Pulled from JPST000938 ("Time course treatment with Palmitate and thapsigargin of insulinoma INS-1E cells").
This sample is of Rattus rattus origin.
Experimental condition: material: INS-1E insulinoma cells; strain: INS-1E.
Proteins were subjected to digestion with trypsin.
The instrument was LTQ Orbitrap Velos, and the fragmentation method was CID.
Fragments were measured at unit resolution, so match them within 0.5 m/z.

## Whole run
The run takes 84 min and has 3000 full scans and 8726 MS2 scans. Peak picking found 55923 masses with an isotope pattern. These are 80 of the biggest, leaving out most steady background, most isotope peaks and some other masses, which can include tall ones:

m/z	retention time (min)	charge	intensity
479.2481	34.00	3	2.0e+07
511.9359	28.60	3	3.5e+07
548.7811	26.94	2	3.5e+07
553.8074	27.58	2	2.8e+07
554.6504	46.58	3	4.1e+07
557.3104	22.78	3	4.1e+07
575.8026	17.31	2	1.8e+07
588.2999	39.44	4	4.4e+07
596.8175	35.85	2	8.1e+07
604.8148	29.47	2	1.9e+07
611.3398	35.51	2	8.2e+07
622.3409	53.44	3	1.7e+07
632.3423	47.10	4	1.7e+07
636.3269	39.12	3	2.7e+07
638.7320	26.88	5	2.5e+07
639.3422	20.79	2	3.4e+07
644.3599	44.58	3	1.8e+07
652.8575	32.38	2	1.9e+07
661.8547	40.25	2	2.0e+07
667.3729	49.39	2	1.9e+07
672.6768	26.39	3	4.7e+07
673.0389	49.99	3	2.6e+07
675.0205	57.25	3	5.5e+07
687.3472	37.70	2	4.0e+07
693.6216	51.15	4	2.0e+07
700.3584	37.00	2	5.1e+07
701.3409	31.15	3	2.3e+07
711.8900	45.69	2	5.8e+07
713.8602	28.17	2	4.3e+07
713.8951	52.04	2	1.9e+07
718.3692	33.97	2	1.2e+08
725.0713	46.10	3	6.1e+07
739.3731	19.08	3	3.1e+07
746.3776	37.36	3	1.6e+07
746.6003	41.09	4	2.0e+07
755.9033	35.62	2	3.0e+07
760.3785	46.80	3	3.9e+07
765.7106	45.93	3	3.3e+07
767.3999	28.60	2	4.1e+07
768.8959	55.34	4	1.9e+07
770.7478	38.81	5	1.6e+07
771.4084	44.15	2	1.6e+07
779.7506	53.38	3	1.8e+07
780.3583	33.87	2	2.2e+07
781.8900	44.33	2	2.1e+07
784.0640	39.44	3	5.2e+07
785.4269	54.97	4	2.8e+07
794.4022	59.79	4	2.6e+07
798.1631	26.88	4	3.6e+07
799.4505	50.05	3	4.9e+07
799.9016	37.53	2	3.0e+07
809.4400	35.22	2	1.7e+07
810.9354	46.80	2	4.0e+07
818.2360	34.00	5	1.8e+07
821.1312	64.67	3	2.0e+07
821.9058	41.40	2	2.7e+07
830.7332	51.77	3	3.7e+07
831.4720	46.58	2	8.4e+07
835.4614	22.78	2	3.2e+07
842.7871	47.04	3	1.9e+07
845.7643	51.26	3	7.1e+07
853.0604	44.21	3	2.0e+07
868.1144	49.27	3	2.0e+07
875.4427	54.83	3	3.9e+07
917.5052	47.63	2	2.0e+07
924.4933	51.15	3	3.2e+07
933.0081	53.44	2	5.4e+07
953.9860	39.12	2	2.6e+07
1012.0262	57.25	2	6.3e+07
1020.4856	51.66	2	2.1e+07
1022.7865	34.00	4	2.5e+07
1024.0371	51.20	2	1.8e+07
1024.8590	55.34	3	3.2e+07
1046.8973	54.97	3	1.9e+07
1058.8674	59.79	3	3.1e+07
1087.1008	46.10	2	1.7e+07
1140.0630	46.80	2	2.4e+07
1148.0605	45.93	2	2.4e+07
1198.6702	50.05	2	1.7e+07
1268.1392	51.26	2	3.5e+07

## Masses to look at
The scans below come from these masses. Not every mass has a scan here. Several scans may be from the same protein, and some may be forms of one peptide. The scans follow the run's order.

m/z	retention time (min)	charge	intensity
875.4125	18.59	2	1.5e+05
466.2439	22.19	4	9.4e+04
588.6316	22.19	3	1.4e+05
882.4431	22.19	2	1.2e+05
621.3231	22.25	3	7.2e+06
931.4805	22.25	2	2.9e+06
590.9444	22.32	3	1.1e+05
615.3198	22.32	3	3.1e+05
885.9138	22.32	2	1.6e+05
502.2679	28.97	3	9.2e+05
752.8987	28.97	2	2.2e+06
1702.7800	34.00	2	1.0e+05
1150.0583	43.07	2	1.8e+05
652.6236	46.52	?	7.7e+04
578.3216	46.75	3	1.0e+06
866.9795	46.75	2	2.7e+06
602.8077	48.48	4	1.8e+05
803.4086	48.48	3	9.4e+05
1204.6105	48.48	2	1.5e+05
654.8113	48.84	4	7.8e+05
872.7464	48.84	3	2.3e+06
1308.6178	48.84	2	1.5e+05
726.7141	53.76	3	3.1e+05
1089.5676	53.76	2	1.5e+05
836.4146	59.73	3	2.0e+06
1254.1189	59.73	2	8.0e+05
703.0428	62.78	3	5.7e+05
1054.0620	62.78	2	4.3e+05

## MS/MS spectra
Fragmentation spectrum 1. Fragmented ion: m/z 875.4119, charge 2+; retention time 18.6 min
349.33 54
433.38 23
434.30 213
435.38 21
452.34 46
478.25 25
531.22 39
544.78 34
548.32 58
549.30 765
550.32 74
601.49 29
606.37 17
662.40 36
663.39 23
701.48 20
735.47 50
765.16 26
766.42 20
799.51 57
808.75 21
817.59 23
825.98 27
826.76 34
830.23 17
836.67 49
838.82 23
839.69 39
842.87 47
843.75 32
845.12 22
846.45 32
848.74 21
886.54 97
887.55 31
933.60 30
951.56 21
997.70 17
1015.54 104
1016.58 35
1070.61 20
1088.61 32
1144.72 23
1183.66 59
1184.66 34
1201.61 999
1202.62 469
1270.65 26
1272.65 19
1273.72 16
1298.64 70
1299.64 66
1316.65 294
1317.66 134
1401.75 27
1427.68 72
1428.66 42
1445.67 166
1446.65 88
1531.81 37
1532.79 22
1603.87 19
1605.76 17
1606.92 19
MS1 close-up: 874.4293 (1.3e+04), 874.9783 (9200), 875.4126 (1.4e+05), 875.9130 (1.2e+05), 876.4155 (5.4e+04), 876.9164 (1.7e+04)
Fragment matches: no assignments
Matches: no confident match

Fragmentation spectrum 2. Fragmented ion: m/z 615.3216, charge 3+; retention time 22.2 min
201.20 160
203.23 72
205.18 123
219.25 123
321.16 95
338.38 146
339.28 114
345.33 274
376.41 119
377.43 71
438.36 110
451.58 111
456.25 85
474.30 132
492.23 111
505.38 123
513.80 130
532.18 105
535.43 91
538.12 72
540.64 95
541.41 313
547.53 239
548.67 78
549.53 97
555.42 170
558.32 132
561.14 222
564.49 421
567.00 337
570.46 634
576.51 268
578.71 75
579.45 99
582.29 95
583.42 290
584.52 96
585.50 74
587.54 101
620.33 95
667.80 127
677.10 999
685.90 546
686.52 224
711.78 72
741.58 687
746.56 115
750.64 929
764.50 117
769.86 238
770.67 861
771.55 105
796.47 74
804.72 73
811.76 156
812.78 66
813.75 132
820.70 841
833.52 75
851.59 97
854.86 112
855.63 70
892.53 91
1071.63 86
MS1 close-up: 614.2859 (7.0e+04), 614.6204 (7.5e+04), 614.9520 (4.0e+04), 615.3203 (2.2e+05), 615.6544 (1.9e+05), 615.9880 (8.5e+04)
Fragment matches: no assignments
Matches: not identified

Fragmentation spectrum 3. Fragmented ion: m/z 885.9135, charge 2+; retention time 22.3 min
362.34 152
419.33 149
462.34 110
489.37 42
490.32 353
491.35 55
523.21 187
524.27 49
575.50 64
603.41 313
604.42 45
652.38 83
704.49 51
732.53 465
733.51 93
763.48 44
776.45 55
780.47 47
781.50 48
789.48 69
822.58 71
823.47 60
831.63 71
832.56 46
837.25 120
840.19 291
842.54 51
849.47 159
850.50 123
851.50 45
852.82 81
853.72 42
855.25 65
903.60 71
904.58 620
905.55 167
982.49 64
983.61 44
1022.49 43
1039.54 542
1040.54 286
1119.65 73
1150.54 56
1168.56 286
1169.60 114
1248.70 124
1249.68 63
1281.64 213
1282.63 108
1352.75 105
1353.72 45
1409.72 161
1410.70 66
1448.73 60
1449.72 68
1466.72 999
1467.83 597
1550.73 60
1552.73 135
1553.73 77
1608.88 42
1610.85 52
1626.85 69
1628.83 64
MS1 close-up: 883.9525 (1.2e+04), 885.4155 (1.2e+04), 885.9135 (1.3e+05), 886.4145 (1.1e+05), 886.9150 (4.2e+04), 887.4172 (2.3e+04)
Fragment matches:
362.34  b1
419.33  b2
462.34  a3
490.32  b3
491.35  b3+i
523.21  y4
524.27  y4+i
575.50  a4
603.41  b4
604.42  b4+i
652.38  y5
704.49  a5
732.53  b5
733.51  b5+i
763.48  y6-NH3
780.47  y6
789.48  b6
849.47  y7-H2O
904.58  b7
905.55  b7+i
982.49  y8
983.61  y8+i
1022.49  y9-NH3
1039.54  y9
1040.54  y9+i
1119.65  b9
1150.54  y10-H2O
1168.56  y10
1169.60  y10+i
1248.70  b10
1249.68  b10+i
1281.64  y11
1282.63  y11+i
1352.75  y12
1353.72  y12+i
1409.72  y13
1410.70  y13+i
Matches: {"(+304.21)-GGALEGDSQEC(+57.02)TSR": "almost certain"}
From: HSPB1-associated protein 1 (Hspbap1, Q5BKC6, Rattus norvegicus)

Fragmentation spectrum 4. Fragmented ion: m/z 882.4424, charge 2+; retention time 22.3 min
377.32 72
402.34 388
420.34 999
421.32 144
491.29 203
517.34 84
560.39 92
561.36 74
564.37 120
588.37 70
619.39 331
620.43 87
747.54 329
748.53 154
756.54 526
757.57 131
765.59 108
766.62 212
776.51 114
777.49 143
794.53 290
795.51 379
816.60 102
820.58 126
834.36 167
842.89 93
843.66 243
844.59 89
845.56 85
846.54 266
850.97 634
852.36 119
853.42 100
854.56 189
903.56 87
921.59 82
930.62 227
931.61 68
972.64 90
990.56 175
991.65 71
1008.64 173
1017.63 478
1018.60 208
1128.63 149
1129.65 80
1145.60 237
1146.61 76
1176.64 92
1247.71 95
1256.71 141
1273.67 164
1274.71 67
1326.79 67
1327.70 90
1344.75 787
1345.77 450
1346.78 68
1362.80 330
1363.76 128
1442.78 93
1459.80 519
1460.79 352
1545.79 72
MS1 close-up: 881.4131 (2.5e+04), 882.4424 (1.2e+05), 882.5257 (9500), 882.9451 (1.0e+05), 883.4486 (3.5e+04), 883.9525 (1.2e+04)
Fragment matches:
402.34  y3
420.34  b1
421.32  b1+i
491.29  b2
517.34  y4
588.37  y5
619.39  b3
620.43  b3+i
747.54  b4
748.53  b4+i
756.54  y7
757.57  y7+i
816.60  b5-H2O
843.66  y8
844.59  y8+i
903.56  b6-H2O
921.59  b6
930.62  y9
931.61  y9+i
990.56  b7-H2O
1008.64  b7
1017.63  y10
1018.60  y10+i
1128.63  y11-NH3
1129.65  y11-NH3+i
1145.60  y11
1146.61  y11+i
1176.64  b9
1247.71  b10
1256.71  y12-NH3
1273.67  y12
1274.71  y12+i
1326.79  y13-H2O
1327.70  y13-NH3
1344.75  y13
1345.77  y13+i
1362.80  b11
1363.76  b11+i
1459.80  b12-NH3
1460.79  b12-NH3+i
Matches: {"(+304.21)-DAQQSSSPAADNLR": "almost certain"}
From: Ubiquitin conjugation factor E4 A (Ube4a, Q6P7A2, Rattus norvegicus)

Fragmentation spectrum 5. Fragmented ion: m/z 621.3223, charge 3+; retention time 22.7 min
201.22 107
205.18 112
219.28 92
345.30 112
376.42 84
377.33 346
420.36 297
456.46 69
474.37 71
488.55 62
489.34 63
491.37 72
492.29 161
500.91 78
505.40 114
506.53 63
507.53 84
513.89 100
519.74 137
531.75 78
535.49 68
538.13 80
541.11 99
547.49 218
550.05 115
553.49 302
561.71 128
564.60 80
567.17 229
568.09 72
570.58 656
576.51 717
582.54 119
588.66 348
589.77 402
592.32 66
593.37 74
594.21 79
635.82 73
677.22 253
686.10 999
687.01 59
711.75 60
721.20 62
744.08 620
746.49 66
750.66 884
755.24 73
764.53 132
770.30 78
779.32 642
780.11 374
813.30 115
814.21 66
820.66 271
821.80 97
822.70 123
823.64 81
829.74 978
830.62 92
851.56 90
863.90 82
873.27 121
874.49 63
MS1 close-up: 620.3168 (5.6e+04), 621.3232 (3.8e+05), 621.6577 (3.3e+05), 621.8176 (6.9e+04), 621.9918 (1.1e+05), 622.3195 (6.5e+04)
Fragment matches:
205.18  y2
345.30  y4-H2O
376.42  b1
474.37  y5-H2O
492.29  y5
505.40  b2
550.05  y8^2
592.32  a3
593.37  y9^2
677.22  b4 or b8-H2O^2
686.10  b8^2
744.08  y12^2
746.49  b5-H2O
750.66  b9^2
764.53  b5
779.32  b10^2
820.66  b11-H2O^2
829.74  b11^2
851.56  b6
873.27  b12^2
Matches: {"(+304.21)-AEDGSSSK(+304.21)EGTSV": "almost certain"}
From: Ribosome-binding protein 1 (Rrbp1, F1M853, Rattus norvegicus)

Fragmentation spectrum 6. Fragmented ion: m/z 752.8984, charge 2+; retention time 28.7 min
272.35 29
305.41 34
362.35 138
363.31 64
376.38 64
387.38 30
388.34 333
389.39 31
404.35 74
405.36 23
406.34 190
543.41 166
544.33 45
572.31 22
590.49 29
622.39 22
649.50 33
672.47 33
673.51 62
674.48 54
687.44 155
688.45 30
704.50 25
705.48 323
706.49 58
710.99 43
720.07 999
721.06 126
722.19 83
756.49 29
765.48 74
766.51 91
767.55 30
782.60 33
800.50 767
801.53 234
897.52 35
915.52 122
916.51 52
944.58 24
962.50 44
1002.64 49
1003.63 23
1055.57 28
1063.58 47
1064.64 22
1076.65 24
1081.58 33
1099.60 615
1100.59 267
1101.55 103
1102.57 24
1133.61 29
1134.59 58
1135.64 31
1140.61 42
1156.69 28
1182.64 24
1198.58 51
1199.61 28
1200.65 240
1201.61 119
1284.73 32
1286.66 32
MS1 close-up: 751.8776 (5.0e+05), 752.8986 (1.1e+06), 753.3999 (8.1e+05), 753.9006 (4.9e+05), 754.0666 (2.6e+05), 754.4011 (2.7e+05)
Fragment matches:
272.35  y2
406.34  b1
543.41  y5
544.33  y5+i
572.31  b3-H2O
590.49  b3
672.47  y6
687.44  b4-H2O
705.48  b4
706.49  b4+i
800.50  y8
801.53  y8+i
897.52  y9-H2O
915.52  y9
916.51  y9+i
944.58  b7-H2O
962.50  b7
1081.58  y11-H2O
1099.60  y11
1100.59  y11+i
Matches: {"(+304.21)-TPSN(+0.98)GAEGLTPR": "almost certain"}
From: Cell division cycle 5-like protein (Cdc5l, O08837, Rattus norvegicus)

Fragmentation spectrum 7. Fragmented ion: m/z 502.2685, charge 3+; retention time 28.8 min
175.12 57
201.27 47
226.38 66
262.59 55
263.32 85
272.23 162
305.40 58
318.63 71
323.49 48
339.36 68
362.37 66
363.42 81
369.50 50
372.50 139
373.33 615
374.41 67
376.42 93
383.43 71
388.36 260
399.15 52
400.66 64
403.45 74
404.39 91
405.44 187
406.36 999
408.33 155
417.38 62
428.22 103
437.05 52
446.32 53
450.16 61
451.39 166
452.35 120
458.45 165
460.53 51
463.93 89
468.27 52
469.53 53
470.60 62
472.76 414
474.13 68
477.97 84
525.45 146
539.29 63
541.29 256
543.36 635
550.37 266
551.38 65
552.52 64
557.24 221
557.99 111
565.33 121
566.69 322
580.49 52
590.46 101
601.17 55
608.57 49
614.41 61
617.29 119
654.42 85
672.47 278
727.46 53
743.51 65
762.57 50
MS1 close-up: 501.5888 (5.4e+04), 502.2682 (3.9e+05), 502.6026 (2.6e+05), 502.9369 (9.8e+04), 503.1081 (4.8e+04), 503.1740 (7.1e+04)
The same neutral mass as scan 6, at another charge and at about the same time. Recurring here: that scan's b1, b3, y2, y5 and y6.
Fragment matches:
175.12  y1
272.23  y2
363.42  y7-H2O^2
372.50  y7^2
373.33  y3
374.41  y3+i
406.36  b1
408.33  b6-H2O^2
417.38  b6^2
458.45  y9^2
472.76  b7-H2O^2
543.36  y5
550.37  y11^2
557.99  b9-H2O^2
566.69  b9^2
590.46  b3
617.29  b10^2
654.42  y6-H2O
672.47  y6
743.51  y7
762.57  b5
Matches: {"(+304.21)-TPSN(+0.98)GAEGLTPR": "highly likely"}
From: Cell division cycle 5-like protein (Cdc5l, O08837, Rattus norvegicus)

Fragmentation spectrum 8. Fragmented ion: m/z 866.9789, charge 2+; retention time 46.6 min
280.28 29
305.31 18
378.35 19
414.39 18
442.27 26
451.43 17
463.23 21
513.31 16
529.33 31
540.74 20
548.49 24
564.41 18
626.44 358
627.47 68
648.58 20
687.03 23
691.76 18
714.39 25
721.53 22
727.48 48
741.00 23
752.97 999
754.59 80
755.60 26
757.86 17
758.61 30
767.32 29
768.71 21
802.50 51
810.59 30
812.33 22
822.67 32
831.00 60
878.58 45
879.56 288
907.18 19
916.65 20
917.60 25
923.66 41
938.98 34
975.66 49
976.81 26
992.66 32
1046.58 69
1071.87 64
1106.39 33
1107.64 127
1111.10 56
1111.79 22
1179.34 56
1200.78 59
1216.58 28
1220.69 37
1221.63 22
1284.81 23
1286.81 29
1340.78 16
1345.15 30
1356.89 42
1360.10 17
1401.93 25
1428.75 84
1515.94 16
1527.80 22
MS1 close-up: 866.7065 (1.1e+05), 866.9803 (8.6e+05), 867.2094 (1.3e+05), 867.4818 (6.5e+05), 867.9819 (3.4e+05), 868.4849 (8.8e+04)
Fragment matches:
513.31  y5
626.44  y6
627.47  y6+i
752.97  y11^2
758.61  b4
810.59  y12^2
992.66  b6
1107.64  b7
1220.69  b8
1221.63  b8+i
1356.89  b10-H2O
Matches: {"(+42.01)-ADPK(+304.21)YADLPGIAR": "almost certain"}
From: Dynactin subunit 2 (Dctn2, Q6AYH5, Rattus norvegicus)

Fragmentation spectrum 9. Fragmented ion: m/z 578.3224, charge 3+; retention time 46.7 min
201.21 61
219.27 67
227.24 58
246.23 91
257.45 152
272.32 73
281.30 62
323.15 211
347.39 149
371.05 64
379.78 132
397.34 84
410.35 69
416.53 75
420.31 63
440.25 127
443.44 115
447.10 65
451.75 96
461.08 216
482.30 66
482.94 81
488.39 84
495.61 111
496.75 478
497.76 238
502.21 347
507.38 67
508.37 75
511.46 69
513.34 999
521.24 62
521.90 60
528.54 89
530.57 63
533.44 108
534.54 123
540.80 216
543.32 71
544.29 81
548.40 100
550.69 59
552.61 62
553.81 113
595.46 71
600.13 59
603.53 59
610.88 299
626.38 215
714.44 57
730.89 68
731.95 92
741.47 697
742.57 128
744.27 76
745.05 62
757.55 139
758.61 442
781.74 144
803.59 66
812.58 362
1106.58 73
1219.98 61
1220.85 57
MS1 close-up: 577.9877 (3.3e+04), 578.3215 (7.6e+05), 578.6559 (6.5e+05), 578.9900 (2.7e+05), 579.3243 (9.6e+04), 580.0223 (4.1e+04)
Same neutral mass as scan 8, at another charge and at about the same time. The peaks in common include that scan's b4, y5 and y6.
Fragment matches:
201.21  a2
246.23  y2
257.45  y5^2
379.78  b4^2
496.75  b6^2
513.34  y5
540.80  y12^3
610.88  b8^2
626.38  y6
741.47  y7
742.57  y7+i
758.61  b4
812.58  y8
Matches: {"(+42.01)-ADPK(+304.21)YADLPGIAR": "almost certain"}
From: Dynactin subunit 2 (Dctn2, Q6AYH5, Rattus norvegicus)

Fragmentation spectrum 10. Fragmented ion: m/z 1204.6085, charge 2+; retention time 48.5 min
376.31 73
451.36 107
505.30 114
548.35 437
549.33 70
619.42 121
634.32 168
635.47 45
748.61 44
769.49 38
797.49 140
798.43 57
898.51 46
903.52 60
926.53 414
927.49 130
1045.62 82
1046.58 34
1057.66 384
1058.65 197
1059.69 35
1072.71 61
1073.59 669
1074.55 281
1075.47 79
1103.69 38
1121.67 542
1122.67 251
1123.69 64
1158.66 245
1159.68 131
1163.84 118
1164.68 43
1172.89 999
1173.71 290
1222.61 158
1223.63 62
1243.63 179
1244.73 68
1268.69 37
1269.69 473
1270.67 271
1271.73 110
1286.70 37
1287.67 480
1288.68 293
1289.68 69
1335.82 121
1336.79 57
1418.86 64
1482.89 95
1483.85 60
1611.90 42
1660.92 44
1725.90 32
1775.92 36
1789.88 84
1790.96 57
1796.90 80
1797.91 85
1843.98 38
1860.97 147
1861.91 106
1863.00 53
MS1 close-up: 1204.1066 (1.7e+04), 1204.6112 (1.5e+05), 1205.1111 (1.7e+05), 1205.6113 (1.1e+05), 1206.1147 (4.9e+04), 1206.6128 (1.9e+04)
Fragment matches:
376.31  b1
451.36  y1
505.30  b2
548.35  y2
549.33  y2+i
619.42  y3
634.32  b3
635.47  b3+i
748.61  y4
769.49  a4
797.49  b4
798.43  b4+i
898.51  a5
926.53  b5
927.49  b5+i
1045.62  a6
1073.59  b6
1074.55  b6+i
1103.69  y7-H2O
1121.67  y7
1122.67  y7+i
1158.66  a7
1222.61  y8
1223.63  y8+i
1269.69  b8-H2O
1270.67  b8-H2O+i
1287.67  b8
1288.68  b8+i
1335.82  y9
1336.79  y9+i
1482.89  y10
1483.85  y10+i
1611.90  y11
1660.92  b11
1789.88  b12
1790.96  b12+i
1860.97  b13
1861.91  b13+i
Matches: {"(+304.21)-AEEYEFLTPM(+15.99)EEAPK(+304.21)": "almost certain"}
From: Rho GDP-dissociation inhibitor 1 (Arhgdia, Q5XI73, Rattus norvegicus)

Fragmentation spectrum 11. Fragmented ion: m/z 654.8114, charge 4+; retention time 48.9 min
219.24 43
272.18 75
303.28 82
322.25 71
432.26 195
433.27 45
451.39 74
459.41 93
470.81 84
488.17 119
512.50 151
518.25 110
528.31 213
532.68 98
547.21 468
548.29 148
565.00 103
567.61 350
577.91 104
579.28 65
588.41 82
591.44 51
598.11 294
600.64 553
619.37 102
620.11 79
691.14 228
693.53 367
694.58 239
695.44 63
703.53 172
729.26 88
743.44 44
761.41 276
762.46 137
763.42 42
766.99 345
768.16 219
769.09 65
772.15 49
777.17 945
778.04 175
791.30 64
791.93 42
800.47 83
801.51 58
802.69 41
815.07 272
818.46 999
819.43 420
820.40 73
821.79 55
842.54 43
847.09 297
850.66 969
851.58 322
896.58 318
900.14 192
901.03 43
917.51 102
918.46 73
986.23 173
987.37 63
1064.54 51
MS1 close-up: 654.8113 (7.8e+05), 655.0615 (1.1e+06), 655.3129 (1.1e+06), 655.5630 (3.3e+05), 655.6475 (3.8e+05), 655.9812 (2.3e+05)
Fragment matches:
303.28  y3
432.26  y4
433.27  y4+i
459.41  y9^2 or b2-NH3
532.68  y10^2
547.21  y5
548.29  y5+i
588.41  b8^2
703.53  b10^2
743.44  y7-H2O
761.41  y7
762.46  y7+i
777.17  b11^2
800.47  y8-H2O
818.46  y8
819.43  y8+i
850.66  b12^2
900.14  b13^2
917.51  y9
918.46  y9+i
986.23  b15^2
1064.54  y10
Matches: {"(+304.21)-NGYHGDLNETFFVGDVDEGAR": "almost certain"}
From: Methionine aminopeptidase (Metap1, D3ZE72, Rattus norvegicus)

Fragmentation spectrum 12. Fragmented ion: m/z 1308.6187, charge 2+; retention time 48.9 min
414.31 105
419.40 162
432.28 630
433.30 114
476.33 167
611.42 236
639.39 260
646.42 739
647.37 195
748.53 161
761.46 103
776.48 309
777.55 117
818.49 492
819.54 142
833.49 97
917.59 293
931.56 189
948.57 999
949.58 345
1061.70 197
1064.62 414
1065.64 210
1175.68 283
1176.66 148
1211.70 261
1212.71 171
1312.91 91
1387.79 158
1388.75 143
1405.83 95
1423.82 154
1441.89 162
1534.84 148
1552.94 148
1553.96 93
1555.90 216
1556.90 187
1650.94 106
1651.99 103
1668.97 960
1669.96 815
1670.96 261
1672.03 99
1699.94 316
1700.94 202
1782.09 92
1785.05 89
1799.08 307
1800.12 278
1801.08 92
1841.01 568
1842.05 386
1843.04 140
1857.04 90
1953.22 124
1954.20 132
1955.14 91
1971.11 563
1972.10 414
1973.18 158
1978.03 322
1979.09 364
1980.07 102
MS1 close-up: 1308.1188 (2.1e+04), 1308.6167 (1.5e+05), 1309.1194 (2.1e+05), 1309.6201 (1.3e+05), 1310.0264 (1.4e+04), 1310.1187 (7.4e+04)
Same neutral mass as scan 11, in a different charge state and at about the same time. Shared peaks include that scan's y4, y7, y8, y9 and y10.
Fragment matches:
414.31  y4-H2O
419.40  b1
432.28  y4
433.30  y4+i
476.33  b2
611.42  a3
639.39  b3
646.42  y6
647.37  y6+i
748.53  a4
761.46  y7
776.48  b4
777.55  b4+i
818.49  y8
819.54  y8+i
833.49  b5
917.59  y9
931.56  b6-NH3
948.57  b6
949.58  b6+i
1061.70  b7
1064.62  y10
1065.64  y10+i
1175.68  b8
1176.66  b8+i
1211.70  y11
1212.71  y11+i
1387.79  b10-H2O
1405.83  b10
1423.82  y13-H2O
1441.89  y13
1534.84  b11-H2O
1552.94  b11
1553.96  b11+i
1555.90  y14
1556.90  y14+i
1650.94  y15-H2O
1651.99  y15-H2O+i
1668.97  y15
1669.96  y15+i
1699.94  b12
1700.94  b12+i
1799.08  b13
1800.12  b13+i
1841.01  y17
1842.05  y17+i
1971.11  b15
1972.10  b15+i
1978.03  y18
1979.09  y18+i
Matches: {"(+304.21)-NGYHGDLNETFFVGDVDEGAR": "almost certain"}
From: Methionine aminopeptidase (Metap1, D3ZE72, Rattus norvegicus)

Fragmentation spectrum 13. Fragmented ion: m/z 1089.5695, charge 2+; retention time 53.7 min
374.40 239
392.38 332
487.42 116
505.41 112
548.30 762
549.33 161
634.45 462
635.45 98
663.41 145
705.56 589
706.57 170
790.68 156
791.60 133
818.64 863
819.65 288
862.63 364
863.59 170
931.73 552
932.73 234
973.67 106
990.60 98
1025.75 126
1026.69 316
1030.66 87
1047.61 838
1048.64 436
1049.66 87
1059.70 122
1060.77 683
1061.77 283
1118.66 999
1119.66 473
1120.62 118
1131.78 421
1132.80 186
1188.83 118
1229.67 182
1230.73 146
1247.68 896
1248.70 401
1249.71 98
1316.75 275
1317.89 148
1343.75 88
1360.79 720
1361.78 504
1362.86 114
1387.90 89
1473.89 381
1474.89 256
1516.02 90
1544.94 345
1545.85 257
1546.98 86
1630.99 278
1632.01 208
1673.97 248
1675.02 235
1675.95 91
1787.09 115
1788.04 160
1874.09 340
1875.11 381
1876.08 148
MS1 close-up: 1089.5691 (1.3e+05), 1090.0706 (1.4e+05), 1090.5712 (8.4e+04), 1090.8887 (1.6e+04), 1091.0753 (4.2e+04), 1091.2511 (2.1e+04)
Fragment matches:
392.38  b1
487.42  b2-H2O
505.41  b2
548.30  y5
549.33  y5+i
634.45  b3
635.45  b3+i
663.41  y6
705.56  b4
706.57  b4+i
790.68  a5
818.64  b5
819.65  b5+i
862.63  y8
863.59  y8+i
931.73  b6
932.73  b6+i
990.60  y9
1030.66  y10-NH3
1047.61  y10
1048.64  y10+i
1060.77  b7
1061.77  b7+i
1118.66  y11
1119.66  y11+i
1131.78  b8
1132.80  b8+i
1188.83  b9
1229.67  y12-H2O
1230.73  y12-H2O+i
1247.68  y12
1248.70  y12+i
1316.75  b10
1317.89  b10+i
1343.75  y13-NH3
1360.79  y13
1361.78  y13+i
1387.90  b11
1473.89  y14
1474.89  y14+i
1516.02  b12
1544.94  y15
1545.85  y15+i
1630.99  b13
1632.01  b13+i
1673.97  y16
1675.02  y16+i
1787.09  y17
Matches: {"(+304.21)-SIEALLEAGQAQDSQASR": "almost certain"}
From: Ribosome-binding protein 1 (Rrbp1, F1M853, Rattus norvegicus)

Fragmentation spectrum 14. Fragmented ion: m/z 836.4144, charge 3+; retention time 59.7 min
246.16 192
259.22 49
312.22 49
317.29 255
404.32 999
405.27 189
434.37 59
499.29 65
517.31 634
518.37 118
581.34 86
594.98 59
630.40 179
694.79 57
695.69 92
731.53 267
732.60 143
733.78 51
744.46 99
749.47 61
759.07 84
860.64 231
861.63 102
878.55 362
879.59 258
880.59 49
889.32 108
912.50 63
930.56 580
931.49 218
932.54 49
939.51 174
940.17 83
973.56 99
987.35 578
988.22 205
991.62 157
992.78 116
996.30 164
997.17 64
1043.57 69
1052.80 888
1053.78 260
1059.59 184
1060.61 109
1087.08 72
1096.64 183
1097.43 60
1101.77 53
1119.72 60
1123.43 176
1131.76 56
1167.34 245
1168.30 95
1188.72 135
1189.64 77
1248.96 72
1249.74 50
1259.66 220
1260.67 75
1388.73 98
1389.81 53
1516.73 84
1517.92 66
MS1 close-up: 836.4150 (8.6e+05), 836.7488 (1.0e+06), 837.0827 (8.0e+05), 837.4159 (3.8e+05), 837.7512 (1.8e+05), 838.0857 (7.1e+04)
Fragment matches:
246.16  y2
259.22  y5^2
317.29  y3
404.32  y4
405.27  y4+i
434.37  b1
499.29  y5-H2O
517.31  y5
518.37  y5+i
581.34  b2
594.98  b7^2
630.40  y6
694.79  b9^2
731.53  y7
732.60  y7+i
744.46  b3
759.07  b10^2
860.64  y8-H2O
861.63  y8-H2O+i
878.55  y8
879.59  y8+i
889.32  b12^2
912.50  b5-H2O
930.56  b5
931.49  b5+i
939.51  b13^2
987.35  b14-H2O^2
991.62  y9
992.78  y9+i
996.30  b14^2
1043.57  b15-H2O^2
1052.80  b15^2
1059.59  b6
1060.61  b6+i
1087.08  b16-H2O^2
1101.77  y10-H2O
1119.72  y10
1131.76  b17^2
1167.34  b18^2
1188.72  b7
1189.64  b7+i
1259.66  b8
1260.67  b8+i
1388.73  b9
1389.81  b9+i
1516.73  b10
1517.92  b10+i
Matches: {"(+304.21)-EM(+15.99)YSVEEAEQLM(+15.99)TLISAAR": "almost certain"}
From: Protein O-GlcNAcase (Oga, Q8VIJ5, Rattus norvegicus)

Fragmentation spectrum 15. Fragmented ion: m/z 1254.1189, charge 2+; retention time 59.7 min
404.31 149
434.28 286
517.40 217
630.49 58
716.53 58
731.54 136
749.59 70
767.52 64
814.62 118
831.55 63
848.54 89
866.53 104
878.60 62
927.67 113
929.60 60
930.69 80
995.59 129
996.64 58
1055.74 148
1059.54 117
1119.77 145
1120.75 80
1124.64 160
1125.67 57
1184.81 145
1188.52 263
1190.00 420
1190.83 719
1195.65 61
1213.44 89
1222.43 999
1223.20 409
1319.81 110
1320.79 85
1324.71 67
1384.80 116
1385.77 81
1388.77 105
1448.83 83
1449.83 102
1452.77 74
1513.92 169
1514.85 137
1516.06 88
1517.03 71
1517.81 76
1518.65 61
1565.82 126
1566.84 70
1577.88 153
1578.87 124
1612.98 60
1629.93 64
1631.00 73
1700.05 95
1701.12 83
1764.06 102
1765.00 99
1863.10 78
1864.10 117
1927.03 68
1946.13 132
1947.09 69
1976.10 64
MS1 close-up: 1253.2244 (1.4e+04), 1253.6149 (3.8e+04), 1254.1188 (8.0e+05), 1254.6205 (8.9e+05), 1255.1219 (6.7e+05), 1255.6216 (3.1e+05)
The same neutral mass as scan 14, in a different charge state and at about the same time. Shared peaks include scan 14's b7, b9, y4, y5, y6, y7, y8 and y10.
Fragment matches:
404.31  y4
434.28  b1
517.40  y5
630.49  y6
716.53  a3
731.54  y7
831.55  b4
878.60  y8
930.69  b5
1059.54  b6
1119.77  y10
1120.75  y10+i
1188.52  b7
1319.81  y12
1320.79  y12+i
1388.77  b9
1448.83  y13
1577.88  y14
1578.87  y14+i
1629.93  b11
1631.00  b11+i
1764.06  y16
1765.00  y16+i
1927.03  y17
Matches: {"(+304.21)-EM(+15.99)YSVEEAEQLM(+15.99)TLISAAR": "almost certain"}
From: Protein O-GlcNAcase (Oga, Q8VIJ5, Rattus norvegicus)

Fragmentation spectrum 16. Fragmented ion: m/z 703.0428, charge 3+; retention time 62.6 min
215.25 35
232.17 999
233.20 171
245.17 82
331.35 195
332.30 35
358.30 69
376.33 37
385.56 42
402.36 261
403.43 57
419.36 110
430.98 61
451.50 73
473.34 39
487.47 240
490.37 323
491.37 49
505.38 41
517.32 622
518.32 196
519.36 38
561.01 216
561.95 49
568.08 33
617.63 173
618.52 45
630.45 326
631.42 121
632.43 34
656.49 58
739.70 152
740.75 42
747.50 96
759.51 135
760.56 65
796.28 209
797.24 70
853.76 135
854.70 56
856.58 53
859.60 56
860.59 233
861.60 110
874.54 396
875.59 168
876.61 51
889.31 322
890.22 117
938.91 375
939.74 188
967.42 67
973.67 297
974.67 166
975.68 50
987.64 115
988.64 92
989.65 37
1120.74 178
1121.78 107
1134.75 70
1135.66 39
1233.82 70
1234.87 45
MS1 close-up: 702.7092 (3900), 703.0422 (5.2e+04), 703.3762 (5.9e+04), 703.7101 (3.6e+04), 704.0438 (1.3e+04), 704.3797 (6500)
Fragment matches:
215.25  y2-NH3
232.17  y2
331.35  y3
402.36  y4
403.43  y4+i
419.36  b1
473.34  b2-NH3
487.47  b6^2
490.37  b2
491.37  b2+i
517.32  y5
518.32  y5+i
561.01  b7^2
568.08  y10^2
617.63  b8^2
630.45  y6
631.42  y6+i
739.70  b10^2
747.50  b4
759.51  y7
760.56  y7+i
796.28  b11^2
853.76  b12^2
856.58  y8-H2O
860.59  b5
861.60  b5+i
874.54  y8
875.59  y8+i
889.31  b13^2
938.91  b14^2
973.67  b6
974.67  b6+i
987.64  y9
988.64  y9+i
1120.74  b7
1121.78  b7+i
1134.75  y10
1135.66  y10+i
1233.82  b8
1234.87  b8+i
Matches: {"(+304.21)-NAPC(+57.02)ILFIDEIDAVGR": "almost certain"}
From: AFG3 like matrix AAA peptidase subunit 2 (Afg3l2, F1LN92, Rattus norvegicus)

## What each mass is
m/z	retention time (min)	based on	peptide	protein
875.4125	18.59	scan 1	unknown	-
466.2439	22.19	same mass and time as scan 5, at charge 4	(+304.21)-AEDGSSSK(+304.21)EGTSV	Rrbp1
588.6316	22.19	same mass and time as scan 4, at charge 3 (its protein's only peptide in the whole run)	(+304.21)-DAQQSSSPAADNLR	Ube4a (rests on one peptide)
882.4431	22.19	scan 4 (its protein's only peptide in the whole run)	(+304.21)-DAQQSSSPAADNLR	Ube4a (rests on one peptide)
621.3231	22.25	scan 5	(+304.21)-AEDGSSSK(+304.21)EGTSV	Rrbp1
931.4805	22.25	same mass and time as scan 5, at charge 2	(+304.21)-AEDGSSSK(+304.21)EGTSV	Rrbp1
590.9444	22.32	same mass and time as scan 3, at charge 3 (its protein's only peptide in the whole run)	(+304.21)-GGALEGDSQEC(+57.02)TSR	Hspbap1 (rests on one peptide)
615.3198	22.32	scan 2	unknown	-
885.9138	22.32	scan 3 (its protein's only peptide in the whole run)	(+304.21)-GGALEGDSQEC(+57.02)TSR	Hspbap1 (rests on one peptide)
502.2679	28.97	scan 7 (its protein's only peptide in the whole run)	(+304.21)-TPSN(+0.98)GAEGLTPR	Cdc5l (rests on one peptide)
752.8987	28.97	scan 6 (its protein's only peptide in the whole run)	(+304.21)-TPSN(+0.98)GAEGLTPR	Cdc5l (rests on one peptide)
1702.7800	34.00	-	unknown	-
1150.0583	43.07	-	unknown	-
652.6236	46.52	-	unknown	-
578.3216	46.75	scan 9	(+42.01)-ADPK(+304.21)YADLPGIAR	Dctn2
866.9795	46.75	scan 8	(+42.01)-ADPK(+304.21)YADLPGIAR	Dctn2
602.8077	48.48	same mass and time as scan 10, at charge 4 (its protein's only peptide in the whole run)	(+304.21)-AEEYEFLTPM(+15.99)EEAPK(+304.21)	Arhgdia (rests on one peptide)
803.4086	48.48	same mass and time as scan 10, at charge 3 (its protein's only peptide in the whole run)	(+304.21)-AEEYEFLTPM(+15.99)EEAPK(+304.21)	Arhgdia (rests on one peptide)
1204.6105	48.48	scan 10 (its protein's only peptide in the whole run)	(+304.21)-AEEYEFLTPM(+15.99)EEAPK(+304.21)	Arhgdia (rests on one peptide)
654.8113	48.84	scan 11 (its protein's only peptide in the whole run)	(+304.21)-NGYHGDLNETFFVGDVDEGAR	Metap1 (rests on one peptide)
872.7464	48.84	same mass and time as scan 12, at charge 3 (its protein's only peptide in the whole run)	(+304.21)-NGYHGDLNETFFVGDVDEGAR	Metap1 (rests on one peptide)
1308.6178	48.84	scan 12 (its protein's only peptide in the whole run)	(+304.21)-NGYHGDLNETFFVGDVDEGAR	Metap1 (rests on one peptide)
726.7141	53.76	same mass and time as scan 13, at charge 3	(+304.21)-SIEALLEAGQAQDSQASR	Rrbp1
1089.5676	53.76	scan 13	(+304.21)-SIEALLEAGQAQDSQASR	Rrbp1
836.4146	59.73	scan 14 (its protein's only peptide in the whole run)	(+304.21)-EM(+15.99)YSVEEAEQLM(+15.99)TLISAAR	Oga (rests on one peptide)
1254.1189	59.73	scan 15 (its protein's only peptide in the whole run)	(+304.21)-EM(+15.99)YSVEEAEQLM(+15.99)TLISAAR	Oga (rests on one peptide)
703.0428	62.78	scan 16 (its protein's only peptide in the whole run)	(+304.21)-NAPC(+57.02)ILFIDEIDAVGR	Afg3l2 (rests on one peptide)
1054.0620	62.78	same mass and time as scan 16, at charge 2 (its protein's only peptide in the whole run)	(+304.21)-NAPC(+57.02)ILFIDEIDAVGR	Afg3l2 (rests on one peptide)

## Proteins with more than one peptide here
- Scans 5 and 13: 2 peptides of Ribosome-binding protein 1 (Rrbp1, F1M853, Rattus norvegicus). These scans cover residues 1009-1026 and 1441-1453 of its 1453 residues.